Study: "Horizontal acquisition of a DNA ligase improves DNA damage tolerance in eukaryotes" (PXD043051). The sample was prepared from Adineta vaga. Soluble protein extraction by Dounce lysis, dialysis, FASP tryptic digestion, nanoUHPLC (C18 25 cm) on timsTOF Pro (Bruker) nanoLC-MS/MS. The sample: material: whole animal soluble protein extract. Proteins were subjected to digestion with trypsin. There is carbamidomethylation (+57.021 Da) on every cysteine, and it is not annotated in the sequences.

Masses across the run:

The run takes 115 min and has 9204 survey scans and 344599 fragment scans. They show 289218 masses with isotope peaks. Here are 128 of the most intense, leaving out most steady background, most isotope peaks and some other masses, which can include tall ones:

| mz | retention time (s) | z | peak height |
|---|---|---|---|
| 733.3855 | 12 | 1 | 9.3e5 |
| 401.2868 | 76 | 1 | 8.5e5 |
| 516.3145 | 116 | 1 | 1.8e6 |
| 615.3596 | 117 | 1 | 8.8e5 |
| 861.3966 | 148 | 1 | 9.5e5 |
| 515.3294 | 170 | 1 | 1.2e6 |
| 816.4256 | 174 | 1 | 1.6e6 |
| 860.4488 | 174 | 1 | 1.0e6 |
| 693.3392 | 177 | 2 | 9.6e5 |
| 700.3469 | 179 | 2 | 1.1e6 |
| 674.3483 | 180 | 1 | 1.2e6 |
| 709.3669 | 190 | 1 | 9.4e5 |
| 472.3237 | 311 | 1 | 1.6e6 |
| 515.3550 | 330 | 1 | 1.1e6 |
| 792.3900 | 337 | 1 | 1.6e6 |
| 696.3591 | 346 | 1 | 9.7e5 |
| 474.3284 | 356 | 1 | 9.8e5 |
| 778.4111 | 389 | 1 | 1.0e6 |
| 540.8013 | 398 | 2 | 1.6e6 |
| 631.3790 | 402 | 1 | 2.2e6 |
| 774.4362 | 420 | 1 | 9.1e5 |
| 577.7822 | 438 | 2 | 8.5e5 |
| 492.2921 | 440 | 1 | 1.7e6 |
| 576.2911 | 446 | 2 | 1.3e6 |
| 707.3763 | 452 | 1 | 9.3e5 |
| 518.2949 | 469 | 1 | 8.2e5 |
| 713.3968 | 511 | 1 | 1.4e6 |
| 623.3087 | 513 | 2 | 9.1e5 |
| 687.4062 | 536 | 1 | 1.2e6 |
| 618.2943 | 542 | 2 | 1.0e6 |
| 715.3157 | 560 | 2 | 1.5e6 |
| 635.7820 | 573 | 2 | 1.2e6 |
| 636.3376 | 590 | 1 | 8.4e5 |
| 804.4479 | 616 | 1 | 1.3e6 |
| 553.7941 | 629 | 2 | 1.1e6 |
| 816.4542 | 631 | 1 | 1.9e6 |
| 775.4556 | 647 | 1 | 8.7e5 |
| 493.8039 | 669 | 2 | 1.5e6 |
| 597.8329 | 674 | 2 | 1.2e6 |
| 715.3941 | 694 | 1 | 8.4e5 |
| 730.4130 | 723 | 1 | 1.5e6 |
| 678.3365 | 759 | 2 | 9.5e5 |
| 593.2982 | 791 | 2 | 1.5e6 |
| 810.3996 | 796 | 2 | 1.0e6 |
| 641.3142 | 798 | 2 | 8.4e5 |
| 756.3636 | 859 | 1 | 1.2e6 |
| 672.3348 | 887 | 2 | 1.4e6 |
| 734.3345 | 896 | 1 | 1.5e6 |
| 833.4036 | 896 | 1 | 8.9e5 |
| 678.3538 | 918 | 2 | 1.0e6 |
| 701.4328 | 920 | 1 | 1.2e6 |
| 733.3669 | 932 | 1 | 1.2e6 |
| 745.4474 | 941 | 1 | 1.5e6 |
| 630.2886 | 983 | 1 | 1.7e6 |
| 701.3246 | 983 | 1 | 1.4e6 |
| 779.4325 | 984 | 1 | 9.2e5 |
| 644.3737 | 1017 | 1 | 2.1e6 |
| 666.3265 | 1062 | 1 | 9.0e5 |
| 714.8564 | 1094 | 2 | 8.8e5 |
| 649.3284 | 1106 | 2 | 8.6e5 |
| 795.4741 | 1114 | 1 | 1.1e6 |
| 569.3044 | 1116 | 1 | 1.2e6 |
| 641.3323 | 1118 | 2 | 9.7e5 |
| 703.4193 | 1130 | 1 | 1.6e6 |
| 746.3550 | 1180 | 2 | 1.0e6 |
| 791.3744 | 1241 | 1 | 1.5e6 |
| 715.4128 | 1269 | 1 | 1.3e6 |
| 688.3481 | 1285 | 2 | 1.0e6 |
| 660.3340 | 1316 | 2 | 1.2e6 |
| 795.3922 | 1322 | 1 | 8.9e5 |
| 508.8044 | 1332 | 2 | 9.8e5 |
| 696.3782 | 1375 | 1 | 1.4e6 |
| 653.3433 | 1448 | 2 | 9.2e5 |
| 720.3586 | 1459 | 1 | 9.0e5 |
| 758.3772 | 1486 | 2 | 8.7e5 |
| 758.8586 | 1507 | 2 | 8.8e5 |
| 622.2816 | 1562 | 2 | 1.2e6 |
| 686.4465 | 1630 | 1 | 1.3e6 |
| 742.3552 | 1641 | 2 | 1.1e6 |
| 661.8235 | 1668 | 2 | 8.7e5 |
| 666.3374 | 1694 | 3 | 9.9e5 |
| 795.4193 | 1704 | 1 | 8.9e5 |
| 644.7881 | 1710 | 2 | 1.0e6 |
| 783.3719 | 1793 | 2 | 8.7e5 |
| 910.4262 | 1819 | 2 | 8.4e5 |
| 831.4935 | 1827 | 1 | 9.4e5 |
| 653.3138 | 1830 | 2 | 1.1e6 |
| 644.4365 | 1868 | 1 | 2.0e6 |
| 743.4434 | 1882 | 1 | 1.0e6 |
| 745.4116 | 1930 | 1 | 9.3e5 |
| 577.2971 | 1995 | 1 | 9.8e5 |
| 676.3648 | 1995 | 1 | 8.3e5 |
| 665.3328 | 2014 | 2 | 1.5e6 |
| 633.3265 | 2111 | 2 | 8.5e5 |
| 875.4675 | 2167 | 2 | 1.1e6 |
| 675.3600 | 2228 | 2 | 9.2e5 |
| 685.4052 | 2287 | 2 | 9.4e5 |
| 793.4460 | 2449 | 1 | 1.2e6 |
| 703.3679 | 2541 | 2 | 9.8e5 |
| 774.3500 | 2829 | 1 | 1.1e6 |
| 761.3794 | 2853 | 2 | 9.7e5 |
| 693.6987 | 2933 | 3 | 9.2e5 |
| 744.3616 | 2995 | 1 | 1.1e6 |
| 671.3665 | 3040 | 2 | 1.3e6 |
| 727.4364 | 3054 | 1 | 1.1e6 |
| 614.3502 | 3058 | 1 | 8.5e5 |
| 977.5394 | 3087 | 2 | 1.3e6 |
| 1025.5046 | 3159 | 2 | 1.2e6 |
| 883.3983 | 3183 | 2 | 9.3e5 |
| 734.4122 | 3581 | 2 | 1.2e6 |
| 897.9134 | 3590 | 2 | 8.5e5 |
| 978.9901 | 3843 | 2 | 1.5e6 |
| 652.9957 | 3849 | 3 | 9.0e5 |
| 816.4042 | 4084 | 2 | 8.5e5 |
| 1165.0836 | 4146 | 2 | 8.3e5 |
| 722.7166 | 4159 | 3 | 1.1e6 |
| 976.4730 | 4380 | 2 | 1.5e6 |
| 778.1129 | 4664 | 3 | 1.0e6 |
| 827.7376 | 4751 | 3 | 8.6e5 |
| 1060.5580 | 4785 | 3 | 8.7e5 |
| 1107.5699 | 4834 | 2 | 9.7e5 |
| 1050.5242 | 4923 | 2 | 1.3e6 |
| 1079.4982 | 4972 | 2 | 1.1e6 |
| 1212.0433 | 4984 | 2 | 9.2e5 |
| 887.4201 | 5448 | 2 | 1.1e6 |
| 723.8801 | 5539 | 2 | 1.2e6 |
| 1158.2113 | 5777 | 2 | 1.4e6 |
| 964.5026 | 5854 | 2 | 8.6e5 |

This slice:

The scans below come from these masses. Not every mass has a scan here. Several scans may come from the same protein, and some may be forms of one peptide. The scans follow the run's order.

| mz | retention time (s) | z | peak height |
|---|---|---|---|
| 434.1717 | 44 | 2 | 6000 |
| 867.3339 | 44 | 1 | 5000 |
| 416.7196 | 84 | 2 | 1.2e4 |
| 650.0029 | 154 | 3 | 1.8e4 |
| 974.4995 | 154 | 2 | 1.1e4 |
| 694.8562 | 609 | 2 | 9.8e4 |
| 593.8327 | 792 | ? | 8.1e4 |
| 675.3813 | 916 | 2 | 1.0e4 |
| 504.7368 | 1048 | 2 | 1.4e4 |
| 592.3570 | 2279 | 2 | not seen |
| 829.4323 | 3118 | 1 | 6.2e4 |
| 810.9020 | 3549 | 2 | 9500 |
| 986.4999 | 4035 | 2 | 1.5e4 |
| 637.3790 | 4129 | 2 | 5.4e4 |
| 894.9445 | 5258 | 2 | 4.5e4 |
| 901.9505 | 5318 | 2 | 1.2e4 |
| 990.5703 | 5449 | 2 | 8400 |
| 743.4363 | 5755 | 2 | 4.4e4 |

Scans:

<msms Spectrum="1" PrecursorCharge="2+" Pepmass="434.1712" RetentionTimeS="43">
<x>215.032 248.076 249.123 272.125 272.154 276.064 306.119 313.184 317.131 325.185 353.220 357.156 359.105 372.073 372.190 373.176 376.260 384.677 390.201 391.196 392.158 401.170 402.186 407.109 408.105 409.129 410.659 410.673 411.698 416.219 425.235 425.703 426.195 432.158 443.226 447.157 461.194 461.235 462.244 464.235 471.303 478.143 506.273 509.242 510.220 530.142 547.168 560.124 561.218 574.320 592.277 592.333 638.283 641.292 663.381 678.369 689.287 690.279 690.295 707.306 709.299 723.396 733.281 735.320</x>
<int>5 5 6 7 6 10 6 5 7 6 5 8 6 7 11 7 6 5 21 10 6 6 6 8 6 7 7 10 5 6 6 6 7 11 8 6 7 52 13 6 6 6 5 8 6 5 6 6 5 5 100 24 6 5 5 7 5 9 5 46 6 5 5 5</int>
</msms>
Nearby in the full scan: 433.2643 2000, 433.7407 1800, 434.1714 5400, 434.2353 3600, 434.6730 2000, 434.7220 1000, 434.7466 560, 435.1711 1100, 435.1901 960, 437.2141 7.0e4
Fragment matches:
- y3 +NEK, 390.201
- y4 +A, 461.235
- y5 +M, 592.277
- y6 +D, 707.306
- b2 +CD, 276.064
- b3 +M, 407.109
- b4 +A, 478.143
- y3-H2O, 372.190
- y3-NH3, 373.176
- y4-H2O, 443.226
- y6-H2O, 689.287
- y6-NH3, 690.279
- int. MAN, 317.131
- int. DMAN, 432.158
Rank 1: CDMANEK
Est. probability: 85%

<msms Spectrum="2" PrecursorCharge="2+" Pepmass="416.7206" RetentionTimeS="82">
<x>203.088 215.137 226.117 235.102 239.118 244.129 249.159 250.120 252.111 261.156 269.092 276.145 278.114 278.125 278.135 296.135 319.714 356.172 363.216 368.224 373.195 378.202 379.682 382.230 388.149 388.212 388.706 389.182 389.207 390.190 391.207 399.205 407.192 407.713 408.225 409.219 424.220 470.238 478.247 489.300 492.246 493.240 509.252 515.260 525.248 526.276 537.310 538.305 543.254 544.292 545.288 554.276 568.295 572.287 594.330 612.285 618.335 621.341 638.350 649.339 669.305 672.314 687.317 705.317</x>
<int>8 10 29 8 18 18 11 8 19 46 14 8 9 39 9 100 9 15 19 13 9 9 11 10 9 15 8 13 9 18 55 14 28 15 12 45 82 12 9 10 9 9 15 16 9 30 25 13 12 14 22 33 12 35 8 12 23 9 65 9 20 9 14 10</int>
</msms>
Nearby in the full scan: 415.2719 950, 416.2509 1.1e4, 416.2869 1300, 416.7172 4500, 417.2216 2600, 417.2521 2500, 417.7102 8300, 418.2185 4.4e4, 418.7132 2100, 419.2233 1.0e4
Fragment matches:
- y2 +NK, 261.156
- y3 +Y, 424.220
- y4 +L, 537.310
- y5 +T, 638.350
- y6^2+ +H, 388.212
- b3 +GHT, 296.135
- b4 +L, 409.219
- b5 +Y, 572.287
- y2-NH3, 244.129
- y3-NH3, 407.192
- b3-H2O, 278.125
- b4-H2O, 391.207
- b5-H2O, 554.276
- b6-NH3, 669.305
- a5, 544.292
- p-H2O^2+, 407.713
- int. TL, 215.137
- int. YN-CO, 250.120
- int. YN, 278.114
- int. TLY, 378.202
- int. TLYN, 492.246
- int. HTLY, 515.260
Rank 1: GHTLYNK
Est. probability: 98%

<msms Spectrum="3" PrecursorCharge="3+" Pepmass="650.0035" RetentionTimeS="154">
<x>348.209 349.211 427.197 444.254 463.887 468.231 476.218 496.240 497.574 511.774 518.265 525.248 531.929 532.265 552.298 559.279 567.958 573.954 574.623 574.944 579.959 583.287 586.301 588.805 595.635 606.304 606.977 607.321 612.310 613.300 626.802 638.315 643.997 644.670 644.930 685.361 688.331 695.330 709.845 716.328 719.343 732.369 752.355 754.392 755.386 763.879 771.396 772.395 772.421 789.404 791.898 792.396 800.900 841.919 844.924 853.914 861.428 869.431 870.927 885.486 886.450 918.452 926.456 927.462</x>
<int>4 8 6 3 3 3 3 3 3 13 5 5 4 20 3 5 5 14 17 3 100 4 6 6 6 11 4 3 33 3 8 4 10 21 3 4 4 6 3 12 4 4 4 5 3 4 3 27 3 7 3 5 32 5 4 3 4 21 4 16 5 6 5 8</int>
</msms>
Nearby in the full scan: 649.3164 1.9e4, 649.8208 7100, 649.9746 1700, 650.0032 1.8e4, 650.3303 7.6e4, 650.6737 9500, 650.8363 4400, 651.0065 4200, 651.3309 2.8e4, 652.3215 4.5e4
Fragment matches:
- y3 +TTK, 349.211
- y6 +AQH, 685.361
- y7 +S, 772.395
- y8 +L, 885.486
- y9^2+ +H, 511.774
- y14^2+, 800.900
- y15^2+ +H, 869.431
- y15^3+, 579.959
- y16^3+ +P, 612.310
- b3 +LPH, 348.209
- b7, 789.404
- b8 +H, 926.456
- b9^2+ +H, 532.265
- b10^2+ +L, 588.805
- y7-H2O, 754.392
- y13-NH3^2+, 763.879
- y14-NH3^2+, 792.396
- b7-H2O, 771.396
- b14-NH3^2+, 791.898
- b15-H2O^2+, 841.919
- p-H2O^3+, 643.997
Rank 1: LPHGQQQHHLSAQHTTK
Est. probability: 99%

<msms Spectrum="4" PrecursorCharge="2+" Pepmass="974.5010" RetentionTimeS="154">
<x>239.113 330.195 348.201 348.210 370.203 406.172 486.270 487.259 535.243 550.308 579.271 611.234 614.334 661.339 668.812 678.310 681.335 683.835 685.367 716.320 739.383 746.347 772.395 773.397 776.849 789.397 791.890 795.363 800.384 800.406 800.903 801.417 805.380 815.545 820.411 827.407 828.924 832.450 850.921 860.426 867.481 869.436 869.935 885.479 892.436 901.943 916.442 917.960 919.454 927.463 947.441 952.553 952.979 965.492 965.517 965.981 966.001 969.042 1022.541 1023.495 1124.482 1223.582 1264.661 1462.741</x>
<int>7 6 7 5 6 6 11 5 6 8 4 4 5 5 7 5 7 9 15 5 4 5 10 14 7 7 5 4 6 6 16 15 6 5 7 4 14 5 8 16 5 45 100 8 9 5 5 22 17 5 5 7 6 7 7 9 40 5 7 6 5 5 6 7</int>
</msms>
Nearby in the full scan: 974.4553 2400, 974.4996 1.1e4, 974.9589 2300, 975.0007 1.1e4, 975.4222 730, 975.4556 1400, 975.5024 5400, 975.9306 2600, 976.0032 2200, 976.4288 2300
The same neutral mass as scan 3, in a different charge state and at about the same time. The peaks in common include scan 3's b3, b7, y6, y7, y8, y14^2+ and y15^2+.
Fragment matches:
- y4, 486.270
- y5 +Q, 614.334
- y6 +A, 685.367
- y7 +S, 772.395
- y8 +L, 885.479
- y9 +H, 1022.541
- y14^2+, 800.903
- y15^2+ +H, 869.436
- y16^2+ +P, 917.960
- b3 +LPH, 348.201
- b6 +GQQ, 661.339
- b7 +Q, 789.397
- b13, 1462.741
- b14^2+ +H, 800.406
- b15^2+ +T, 850.921
- y8-H2O, 867.481
- y15-H2O^2+, 860.426
- b3-H2O, 330.195
- b14-NH3^2+, 791.890
- b16-H2O^2+, 892.436
- p-H2O^2+, 965.492
- p-NH3^2+, 965.981
Rank 1: LPHGQQQHHLSAQHTTK
Est. probability: 99%

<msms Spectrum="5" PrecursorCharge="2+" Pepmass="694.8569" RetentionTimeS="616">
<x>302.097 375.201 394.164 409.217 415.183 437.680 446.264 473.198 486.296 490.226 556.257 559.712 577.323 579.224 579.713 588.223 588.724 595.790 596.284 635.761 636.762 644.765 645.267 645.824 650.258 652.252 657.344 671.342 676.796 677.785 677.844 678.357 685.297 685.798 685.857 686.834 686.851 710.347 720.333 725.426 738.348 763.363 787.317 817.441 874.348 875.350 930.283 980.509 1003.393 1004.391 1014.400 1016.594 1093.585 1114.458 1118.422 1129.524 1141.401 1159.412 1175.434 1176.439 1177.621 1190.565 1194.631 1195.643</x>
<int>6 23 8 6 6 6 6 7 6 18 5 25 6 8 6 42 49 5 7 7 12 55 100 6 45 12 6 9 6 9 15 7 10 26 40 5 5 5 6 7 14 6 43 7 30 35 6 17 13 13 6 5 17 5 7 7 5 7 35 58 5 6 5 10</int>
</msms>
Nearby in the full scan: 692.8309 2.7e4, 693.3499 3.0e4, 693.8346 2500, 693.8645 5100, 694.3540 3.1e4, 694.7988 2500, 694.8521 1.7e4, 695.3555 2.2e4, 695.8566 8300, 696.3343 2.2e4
Relative to scan 2, the neutral mass is about 556.27 Da heavier. Recurring here: scan 2's b4. Moved by the same mass: scan 2's y2 to 817.441 (y7 here), y3 to 980.509 (y8 here), y4 to 1093.585 (y9 here), y5 to 1194.631 (y10 here).
Fragment matches:
- y4, 446.264
- y7 +NKE, 817.441
- y8 +Y, 980.509
- y9 +L, 1093.585
- y10 +T, 1194.631
- b4, 409.217
- b10, 1129.524
- y10-NH3, 1177.621
- y11-H2O^2+, 657.344
- b10-H2O^2+, 556.257
- p-H2O^2+, 685.857
Rank 1: GHTLYNKEDAIK
Est. probability: 50%

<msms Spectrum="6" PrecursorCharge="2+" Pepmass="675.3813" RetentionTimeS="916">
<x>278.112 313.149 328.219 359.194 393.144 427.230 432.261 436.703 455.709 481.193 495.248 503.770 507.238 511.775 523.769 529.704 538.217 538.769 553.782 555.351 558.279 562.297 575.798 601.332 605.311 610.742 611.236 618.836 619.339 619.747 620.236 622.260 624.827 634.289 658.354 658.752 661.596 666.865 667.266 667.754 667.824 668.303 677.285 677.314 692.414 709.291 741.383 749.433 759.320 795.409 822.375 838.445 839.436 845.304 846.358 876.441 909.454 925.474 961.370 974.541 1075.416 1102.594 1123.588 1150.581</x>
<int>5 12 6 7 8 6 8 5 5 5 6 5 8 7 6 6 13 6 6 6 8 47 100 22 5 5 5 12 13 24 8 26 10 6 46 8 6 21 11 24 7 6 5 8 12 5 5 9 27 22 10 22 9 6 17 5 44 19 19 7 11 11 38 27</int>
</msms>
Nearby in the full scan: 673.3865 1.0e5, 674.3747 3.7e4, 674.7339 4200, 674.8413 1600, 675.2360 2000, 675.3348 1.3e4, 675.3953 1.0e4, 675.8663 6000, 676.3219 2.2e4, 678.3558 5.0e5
Fragment matches:
- y5, 601.332
- y6 +G, 658.354
- y7 +H, 795.409
- y8 +N, 909.454
- y9^2+ +I, 511.775
- y10 +T, 1123.588
- y10^2+, 562.297
- y11^2+ +I, 618.836
- b3 +IIT, 328.219
- b5 +IN, 555.351
- b6 +H, 692.414
- b7 +G, 749.433
- b9 +PQ, 974.541
- b10 +Q, 1102.594
- y3-NH3, 359.194
- y10-NH3^2+, 553.782
- p-NH3^2+, 666.865
- y11^2+ iso1, 619.339
Rank 1: IITINHGPQQTK
Est. probability: 99%

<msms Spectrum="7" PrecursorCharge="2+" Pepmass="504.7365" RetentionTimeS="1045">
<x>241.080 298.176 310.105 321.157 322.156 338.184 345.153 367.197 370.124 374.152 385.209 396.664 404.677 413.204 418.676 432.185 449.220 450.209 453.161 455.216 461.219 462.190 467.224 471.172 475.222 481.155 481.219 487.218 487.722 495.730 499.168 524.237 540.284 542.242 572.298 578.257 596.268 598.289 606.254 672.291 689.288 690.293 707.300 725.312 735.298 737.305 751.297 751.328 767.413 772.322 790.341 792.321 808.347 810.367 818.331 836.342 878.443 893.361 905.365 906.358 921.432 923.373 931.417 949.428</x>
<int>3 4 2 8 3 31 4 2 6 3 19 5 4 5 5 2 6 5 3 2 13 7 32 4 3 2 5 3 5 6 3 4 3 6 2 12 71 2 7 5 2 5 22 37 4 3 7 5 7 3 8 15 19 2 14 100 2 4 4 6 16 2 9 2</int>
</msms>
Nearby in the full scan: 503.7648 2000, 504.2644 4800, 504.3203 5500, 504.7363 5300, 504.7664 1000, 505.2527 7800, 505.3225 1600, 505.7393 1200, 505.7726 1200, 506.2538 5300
Fragment matches:
- y2 +YR, 338.184
- y3 +E, 467.224
- y4 +E, 596.268
- b3 +T(-18.01)LT, 298.176
- b4 +D, 413.204
- b5 +E, 542.242
- y2-NH3, 321.157
- y3-H2O, 449.220
- y4-H2O, 578.257
- b5-H2O, 524.237
- a4, 385.209
- p-H2O^2+, 495.730
Rank 1: T(-18.01)LTDEEYR
Est. probability: 35%
Alternative assignments: TLT(-18.01)DEEYR - 30%; TLTD(-18.01)EEYR - 20%
Positional isomers that this scan does not fully resolve.

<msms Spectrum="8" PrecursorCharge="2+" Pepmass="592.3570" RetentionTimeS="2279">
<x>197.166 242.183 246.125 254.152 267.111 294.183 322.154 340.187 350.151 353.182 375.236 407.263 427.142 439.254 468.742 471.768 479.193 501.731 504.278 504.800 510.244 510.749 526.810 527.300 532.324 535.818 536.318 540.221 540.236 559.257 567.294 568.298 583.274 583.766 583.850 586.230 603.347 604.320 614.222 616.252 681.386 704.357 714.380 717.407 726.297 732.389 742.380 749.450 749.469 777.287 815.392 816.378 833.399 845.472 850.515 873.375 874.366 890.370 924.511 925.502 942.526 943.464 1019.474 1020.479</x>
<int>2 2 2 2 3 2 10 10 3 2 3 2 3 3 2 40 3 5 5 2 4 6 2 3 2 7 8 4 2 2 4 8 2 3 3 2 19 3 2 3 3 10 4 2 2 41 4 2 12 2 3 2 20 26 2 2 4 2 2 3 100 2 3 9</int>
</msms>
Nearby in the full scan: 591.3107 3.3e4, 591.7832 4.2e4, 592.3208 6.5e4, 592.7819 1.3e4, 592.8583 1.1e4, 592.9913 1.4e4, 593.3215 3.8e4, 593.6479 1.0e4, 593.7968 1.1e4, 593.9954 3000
Fragment matches:
- y3 +LSR, 375.236
- y4 +E, 504.278
- y5 +V, 603.347
- y6 +E, 732.389
- y7 +L, 845.472
- y8 +P, 942.526
- y8^2+, 471.768
- y9^2+ +K, 535.818
- y6-H2O, 714.380
- y8-H2O, 924.511
- y8-NH3, 925.502
- y9-H2O^2+, 526.810
- y9-NH3^2+, 527.300
- p-NH3^2+, 583.850
- int. PLE, 340.187
- int. PLEV, 439.254
- int. PLEVE, 568.298
- int. PLEVEL, 681.386
- y9^2+ iso1, 536.318
Rank 1: LKPLEVELSR
Est. probability: 99%
Another precursor seems to contribute: YWEHCLFK, 2+, precursor 591.77. Ions: y2 294.183, b2 350.151, y3 407.263, b3 479.193, y4 567.294, b4 616.252, y5 704.357, y6 833.399, y7 1019.474

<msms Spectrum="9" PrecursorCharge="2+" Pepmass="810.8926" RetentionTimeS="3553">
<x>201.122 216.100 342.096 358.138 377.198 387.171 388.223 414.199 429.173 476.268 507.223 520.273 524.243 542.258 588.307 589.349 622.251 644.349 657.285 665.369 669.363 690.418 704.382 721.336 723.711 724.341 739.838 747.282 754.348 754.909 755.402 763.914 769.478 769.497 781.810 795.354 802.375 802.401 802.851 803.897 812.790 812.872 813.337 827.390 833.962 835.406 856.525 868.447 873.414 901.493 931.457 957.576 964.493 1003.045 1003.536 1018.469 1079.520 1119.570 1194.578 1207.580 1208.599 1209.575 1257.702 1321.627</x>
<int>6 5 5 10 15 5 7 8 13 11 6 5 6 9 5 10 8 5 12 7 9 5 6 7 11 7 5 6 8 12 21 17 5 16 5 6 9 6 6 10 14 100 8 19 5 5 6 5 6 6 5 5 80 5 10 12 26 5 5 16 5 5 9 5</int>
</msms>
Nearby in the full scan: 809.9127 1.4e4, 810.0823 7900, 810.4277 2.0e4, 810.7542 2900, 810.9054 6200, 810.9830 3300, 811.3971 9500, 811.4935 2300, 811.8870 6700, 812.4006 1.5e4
Fragment matches:
- y3 +MAR, 377.198
- y4 +V, 476.268
- y5 +L, 589.349
- y6 +D, 704.382
- y8 +PY, 964.493
- y9 +D, 1079.520
- y10 +Q, 1207.580
- y11 +N, 1321.627
- b4, 414.199
- b5 +Q, 542.258
- b6 +D, 657.285
- b5-H2O, 524.243
- a2, 201.122
- p-NH3^2+, 802.375
- int. NQD, 358.138
- int. ANQD, 429.173
- int. PYDLV, 588.307
Rank 1: EVANQDPYDLVMAR
Est. probability: 99%

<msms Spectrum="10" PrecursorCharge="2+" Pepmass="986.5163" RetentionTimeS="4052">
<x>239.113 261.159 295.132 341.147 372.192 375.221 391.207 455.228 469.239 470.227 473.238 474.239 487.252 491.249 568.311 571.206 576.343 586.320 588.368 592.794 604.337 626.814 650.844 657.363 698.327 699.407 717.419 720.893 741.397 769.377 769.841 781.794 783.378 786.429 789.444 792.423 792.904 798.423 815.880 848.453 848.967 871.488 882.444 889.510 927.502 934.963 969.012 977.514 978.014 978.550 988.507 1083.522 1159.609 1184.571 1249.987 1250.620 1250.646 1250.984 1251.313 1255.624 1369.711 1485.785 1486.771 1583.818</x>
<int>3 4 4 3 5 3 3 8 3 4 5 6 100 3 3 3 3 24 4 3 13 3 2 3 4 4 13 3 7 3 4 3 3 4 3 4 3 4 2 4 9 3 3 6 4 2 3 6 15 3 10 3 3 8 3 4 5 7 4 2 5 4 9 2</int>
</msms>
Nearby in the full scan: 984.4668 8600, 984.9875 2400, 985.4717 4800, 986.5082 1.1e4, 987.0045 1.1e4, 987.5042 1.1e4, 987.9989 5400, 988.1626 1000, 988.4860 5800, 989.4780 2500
Fragment matches:
- y2 +NK, 261.159
- y4 +PE, 487.252
- y5 +V, 586.320
- y7 +TV, 786.429
- y9 +CH, 1083.522
- y10 +T, 1184.571
- y10^2+, 592.794
- y11 +A, 1255.624
- y13^2+ +LL, 741.397
- y15^2+ +LT, 848.453
- b4, 491.249
- b5 +L, 604.337
- b6 +L, 717.419
- b8 +AT, 889.510
- b13, 1485.785
- y4-H2O, 469.239
- y4-NH3, 470.227
- y5-H2O, 568.311
- b3-H2O, 372.192
- b4-H2O, 473.238
- b6-H2O, 699.407
- b8-H2O, 871.488
- a5, 576.343
- p-H2O^2+, 977.514
- p-NH3^2+, 978.014
- int. HT, 239.113
- int. PEN, 341.147
Rank 1: EFLTLLATCHTVVPENK
Est. probability: 99%

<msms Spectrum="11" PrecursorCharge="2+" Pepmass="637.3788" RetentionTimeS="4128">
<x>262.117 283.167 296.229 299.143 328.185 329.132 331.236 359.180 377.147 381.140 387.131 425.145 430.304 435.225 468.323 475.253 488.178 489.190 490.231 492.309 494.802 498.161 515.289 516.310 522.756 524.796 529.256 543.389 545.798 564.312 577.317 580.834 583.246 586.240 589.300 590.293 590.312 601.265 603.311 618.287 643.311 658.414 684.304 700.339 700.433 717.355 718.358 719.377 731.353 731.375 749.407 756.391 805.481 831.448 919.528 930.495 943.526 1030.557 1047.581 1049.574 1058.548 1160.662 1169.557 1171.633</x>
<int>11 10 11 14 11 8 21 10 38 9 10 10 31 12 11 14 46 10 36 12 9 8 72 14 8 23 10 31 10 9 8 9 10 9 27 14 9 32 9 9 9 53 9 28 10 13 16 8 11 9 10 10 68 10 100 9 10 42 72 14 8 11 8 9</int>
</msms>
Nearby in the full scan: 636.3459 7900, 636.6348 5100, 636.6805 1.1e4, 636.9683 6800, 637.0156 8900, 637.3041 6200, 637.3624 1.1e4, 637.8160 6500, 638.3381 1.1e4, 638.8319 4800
Fragment matches:
- y3 +ALK, 331.236
- y5 +VL, 543.389
- b2 +FN, 262.117
- b5 +QDL, 618.287
- b6 +L, 731.375
- b8 +VL, 943.526
- b4-NH3, 488.178
- b5-NH3, 601.265
- a5, 590.293
Rank 1: FNQDLLVLALK
Est. probability: 15%
Alternative assignments: FNQDLLVIALK - 15%
The sequence fits with Ile and with Leu.

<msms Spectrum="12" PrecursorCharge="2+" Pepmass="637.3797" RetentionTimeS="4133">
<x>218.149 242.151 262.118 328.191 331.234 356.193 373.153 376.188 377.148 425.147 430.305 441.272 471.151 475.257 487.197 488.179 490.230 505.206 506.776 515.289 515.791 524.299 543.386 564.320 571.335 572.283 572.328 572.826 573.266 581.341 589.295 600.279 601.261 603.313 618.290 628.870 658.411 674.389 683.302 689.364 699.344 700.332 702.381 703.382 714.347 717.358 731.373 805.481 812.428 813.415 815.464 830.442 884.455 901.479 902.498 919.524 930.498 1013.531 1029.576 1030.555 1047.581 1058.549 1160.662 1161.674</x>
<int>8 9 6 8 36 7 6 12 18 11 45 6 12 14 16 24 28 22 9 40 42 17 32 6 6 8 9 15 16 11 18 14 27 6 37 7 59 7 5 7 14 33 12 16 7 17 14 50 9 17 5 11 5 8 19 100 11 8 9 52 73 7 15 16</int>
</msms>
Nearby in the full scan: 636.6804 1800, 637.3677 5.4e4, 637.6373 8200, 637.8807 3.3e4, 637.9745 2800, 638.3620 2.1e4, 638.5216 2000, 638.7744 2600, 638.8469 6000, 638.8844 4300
Fragment matches:
- y3 +ALK, 331.234
- y5 +VL, 543.386
- b2 +FN, 262.118
- b4 +QD, 505.206
- b5 +L, 618.290
- b6 +L, 731.373
- b7 +V, 830.442
- b3-NH3, 373.153
- b4-H2O, 487.197
- b4-NH3, 488.179
- b5-H2O, 600.279
- b5-NH3, 601.261
- b6-NH3, 714.347
- b7-H2O, 812.428
- b7-NH3, 813.415
- a6, 703.382
- p-NH3^2+, 628.870
- int. DLLV, 441.272
Rank 1: FNQDLLVLALK
Est. probability: 45%
Alternative assignments: FNQDLLVIALK - 45%
The sequence fits with Ile and with Leu.

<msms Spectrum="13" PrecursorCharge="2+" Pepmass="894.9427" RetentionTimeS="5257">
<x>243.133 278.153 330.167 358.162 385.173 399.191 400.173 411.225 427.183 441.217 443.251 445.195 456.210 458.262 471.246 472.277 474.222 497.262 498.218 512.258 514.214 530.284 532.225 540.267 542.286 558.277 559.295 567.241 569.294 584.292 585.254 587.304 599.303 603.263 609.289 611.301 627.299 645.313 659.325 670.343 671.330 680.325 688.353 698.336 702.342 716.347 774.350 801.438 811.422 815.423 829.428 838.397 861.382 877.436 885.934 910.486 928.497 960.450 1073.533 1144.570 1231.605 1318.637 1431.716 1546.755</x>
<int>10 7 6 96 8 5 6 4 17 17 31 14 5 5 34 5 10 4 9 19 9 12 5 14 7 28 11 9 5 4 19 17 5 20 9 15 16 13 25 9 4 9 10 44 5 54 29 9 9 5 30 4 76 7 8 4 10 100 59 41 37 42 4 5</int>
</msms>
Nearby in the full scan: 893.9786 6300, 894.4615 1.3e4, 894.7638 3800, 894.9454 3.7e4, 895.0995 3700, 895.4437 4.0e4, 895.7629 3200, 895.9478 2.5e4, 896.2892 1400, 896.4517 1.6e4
Fragment matches:
- y2 +MK, 278.153
- y3 +Y, 441.217
- y4 +A, 512.258
- y5 +F, 659.325
- y6 +D, 774.350
- y7 +S, 861.382
- y8 +V, 960.450
- y9 +I, 1073.533
- y10 +A, 1144.570
- y11 +S, 1231.605
- y12 +S, 1318.637
- y13 +L, 1431.716
- y14 +D, 1546.755
- y15^2+ +E, 838.397
- b2 +LE, 243.133
- b3 +D, 358.162
- b4 +L, 471.246
- b5 +S, 558.277
- b6 +S, 645.313
- b7 +A, 716.347
- b8 +I, 829.428
- b9 +V, 928.497
- b5-H2O, 540.267
- b6-H2O, 627.299
- b7-H2O, 698.336
- b8-H2O, 811.422
- b9-H2O, 910.486
- a3, 330.167
- a4, 443.251
- a5, 530.284
- a7, 688.353
- a8, 801.438
- p-H2O^2+, 885.934
- int. EDLS, 445.195
Rank 1: LEDLSSAIVSDFAYMK
Est. probability: 99%

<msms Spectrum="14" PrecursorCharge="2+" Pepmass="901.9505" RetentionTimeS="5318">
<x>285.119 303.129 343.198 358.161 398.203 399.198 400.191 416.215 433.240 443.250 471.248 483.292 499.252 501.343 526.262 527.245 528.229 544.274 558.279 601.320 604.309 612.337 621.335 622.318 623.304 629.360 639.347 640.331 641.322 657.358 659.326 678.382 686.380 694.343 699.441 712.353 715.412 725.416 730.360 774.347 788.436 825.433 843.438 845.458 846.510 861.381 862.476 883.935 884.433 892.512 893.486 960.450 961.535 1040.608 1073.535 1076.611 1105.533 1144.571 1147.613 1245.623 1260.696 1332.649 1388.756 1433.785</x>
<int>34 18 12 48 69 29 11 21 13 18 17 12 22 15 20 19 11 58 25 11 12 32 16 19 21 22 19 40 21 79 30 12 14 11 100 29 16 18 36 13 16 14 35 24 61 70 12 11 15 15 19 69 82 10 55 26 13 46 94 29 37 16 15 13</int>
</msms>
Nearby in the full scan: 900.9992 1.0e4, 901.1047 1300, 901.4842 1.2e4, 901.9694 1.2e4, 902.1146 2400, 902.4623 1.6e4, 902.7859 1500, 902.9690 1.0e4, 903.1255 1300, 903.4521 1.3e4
Fragment matches: no assignments
Rank 1: unidentified

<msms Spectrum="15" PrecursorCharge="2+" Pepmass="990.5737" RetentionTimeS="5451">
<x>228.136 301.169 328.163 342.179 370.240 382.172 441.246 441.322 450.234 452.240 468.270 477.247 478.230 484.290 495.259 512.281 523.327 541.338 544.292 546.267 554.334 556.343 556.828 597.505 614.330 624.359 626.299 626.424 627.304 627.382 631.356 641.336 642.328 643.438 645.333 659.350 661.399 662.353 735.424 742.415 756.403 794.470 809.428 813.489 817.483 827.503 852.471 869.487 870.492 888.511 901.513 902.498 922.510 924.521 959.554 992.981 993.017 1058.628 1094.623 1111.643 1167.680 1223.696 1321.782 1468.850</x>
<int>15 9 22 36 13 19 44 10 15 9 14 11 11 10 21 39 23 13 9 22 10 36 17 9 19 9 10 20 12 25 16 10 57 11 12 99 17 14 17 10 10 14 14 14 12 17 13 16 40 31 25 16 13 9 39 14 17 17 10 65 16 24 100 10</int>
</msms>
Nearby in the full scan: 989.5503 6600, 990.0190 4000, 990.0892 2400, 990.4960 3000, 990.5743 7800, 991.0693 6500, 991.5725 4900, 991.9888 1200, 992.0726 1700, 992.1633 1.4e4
Fragment matches:
- y8, 901.513
- y10 +PL, 1111.643
- y12 +PI, 1321.782
- y12^2+, 661.399
- y13 +F, 1468.850
- b2 +LN, 228.136
- b3 +N, 342.179
- b4 +V, 441.246
- b5 +A, 512.281
- b6 +F, 659.350
- b7 +P, 756.403
- b8 +I, 869.487
- y10-NH3, 1094.623
- b5-NH3, 495.259
- b6-H2O, 641.336
- b6-NH3, 642.328
- b8-NH3, 852.471
- a5, 484.290
- a6, 631.356
- int. NNV, 328.163
Rank 1: LNNVAFPIPLGSDQILLR
Est. probability: 99%

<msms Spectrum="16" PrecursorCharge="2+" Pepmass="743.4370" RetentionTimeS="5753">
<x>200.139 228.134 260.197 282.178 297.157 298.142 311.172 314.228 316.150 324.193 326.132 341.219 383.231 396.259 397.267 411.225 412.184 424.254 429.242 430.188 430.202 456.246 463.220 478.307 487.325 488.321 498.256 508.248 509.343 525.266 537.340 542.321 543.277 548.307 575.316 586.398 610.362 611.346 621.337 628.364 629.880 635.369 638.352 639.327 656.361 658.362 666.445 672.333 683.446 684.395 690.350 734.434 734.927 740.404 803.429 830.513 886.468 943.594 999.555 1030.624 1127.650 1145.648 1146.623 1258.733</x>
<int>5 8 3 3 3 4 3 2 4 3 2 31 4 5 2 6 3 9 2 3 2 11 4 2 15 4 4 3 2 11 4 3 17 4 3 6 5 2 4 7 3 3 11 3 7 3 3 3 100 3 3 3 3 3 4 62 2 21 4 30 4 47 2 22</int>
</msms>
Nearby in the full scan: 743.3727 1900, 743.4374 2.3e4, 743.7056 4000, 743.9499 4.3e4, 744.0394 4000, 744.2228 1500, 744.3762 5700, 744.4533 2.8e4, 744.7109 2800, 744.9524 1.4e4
Fragment matches:
- y2 +LK, 260.197
- y5 +GGI, 487.325
- y6 +V, 586.398
- y7 +P, 683.446
- y8 +F, 830.513
- y9 +L, 943.594
- y10 +S, 1030.624
- y11 +D, 1145.648
- y12 +L, 1258.733
- y12^2+, 629.880
- b2 +NL, 228.134
- b3 +L, 341.219
- b4 +D, 456.246
- b5 +S, 543.277
- b6 +L, 656.361
- b7 +F, 803.429
- b9 +PV, 999.555
- y11-H2O, 1127.650
- b3-NH3, 324.193
- b5-H2O, 525.266
- b6-H2O, 638.352
- b6-NH3, 639.327
- a2, 200.139
- a6, 628.364
- p-H2O^2+, 734.434
- p-NH3^2+, 734.927
- int. LDS-H2O, 298.142
- int. PVGG, 311.172
- int. LDS, 316.150
- int. PVGGI, 424.254
- int. DSLF, 463.220
- int. PVGGIL, 537.340
Rank 1: NLLDSLFPVGGILK
Est. probability: 75%

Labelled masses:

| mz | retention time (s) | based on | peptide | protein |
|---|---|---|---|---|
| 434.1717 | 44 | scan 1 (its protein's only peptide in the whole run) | CDMANEK | Ras-related protein Rab-3 (A0A813SCE5) (rests on one peptide) |
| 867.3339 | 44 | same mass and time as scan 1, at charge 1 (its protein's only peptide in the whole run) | CDMANEK | Ras-related protein Rab-3 (A0A813SCE5) (rests on one peptide) |
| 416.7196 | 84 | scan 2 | GHTLYNK | GOLD domain-containing protein (A0A813UEE7) |
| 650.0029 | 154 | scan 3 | LPHGQQQHHLSAQHTTK | GOLD domain-containing protein (A0A813UEE7) |
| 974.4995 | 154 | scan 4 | LPHGQQQHHLSAQHTTK | GOLD domain-containing protein (A0A813UEE7) |
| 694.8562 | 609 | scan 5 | GHTLYNKEDAIK (uncertain) | GOLD domain-containing protein (A0A813UEE7), if the peptide is right |
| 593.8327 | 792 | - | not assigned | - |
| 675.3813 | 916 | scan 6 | IITINHGPQQTK | Phospholipid-transporting ATPase (A0A814ZQN9) |
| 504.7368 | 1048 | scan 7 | T(-18.01)LTDEEYR (site uncertain) | Phospholipid-transporting ATPase (A0A814ZQN9) |
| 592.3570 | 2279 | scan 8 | LKPLEVELSR | GOLD domain-containing protein (A0A813UEE7) |
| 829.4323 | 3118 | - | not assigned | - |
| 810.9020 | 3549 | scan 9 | EVANQDPYDLVMAR | Phospholipid-transporting ATPase (A0A814ZQN9) |
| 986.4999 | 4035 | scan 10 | EFLTLLATCHTVVPENK | Phospholipid-transporting ATPase (A0A814ZQN9) |
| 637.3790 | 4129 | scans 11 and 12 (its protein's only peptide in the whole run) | FNQDLLVLALK (I or L uncertain) | HECT-type E3 ubiquitin transferase (A0A815IAN8) (rests on one peptide) |
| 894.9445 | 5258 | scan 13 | LEDLSSAIVSDFAYMK | a variant or close relative of GOLD domain-containing protein (A0A813UEE7) |
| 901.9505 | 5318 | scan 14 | not assigned | - |
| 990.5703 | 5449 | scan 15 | LNNVAFPIPLGSDQILLR | Phospholipid-transporting ATPase (A0A814ZQN9) |
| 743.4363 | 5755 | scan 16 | NLLDSLFPVGGILK (uncertain) | - |

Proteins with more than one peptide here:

- Scans 2, 3, 4, 8 and 13: 4 peptides of GOLD domain-containing protein (EDS130_LOCUS5883, A0A813UEE7, Adineta ricciae) or of its close relatives. Scan 5 may belong here too.
- Scans 6, 7, 9, 10 and 15: 5 peptides of Phospholipid-transporting ATPase (EDS130_LOCUS27758, A0A814ZQN9, Adineta ricciae). These scans cover residues 8-19, 208-225, 439-455, 578-585 and 1054-1067 of its 1134 residues.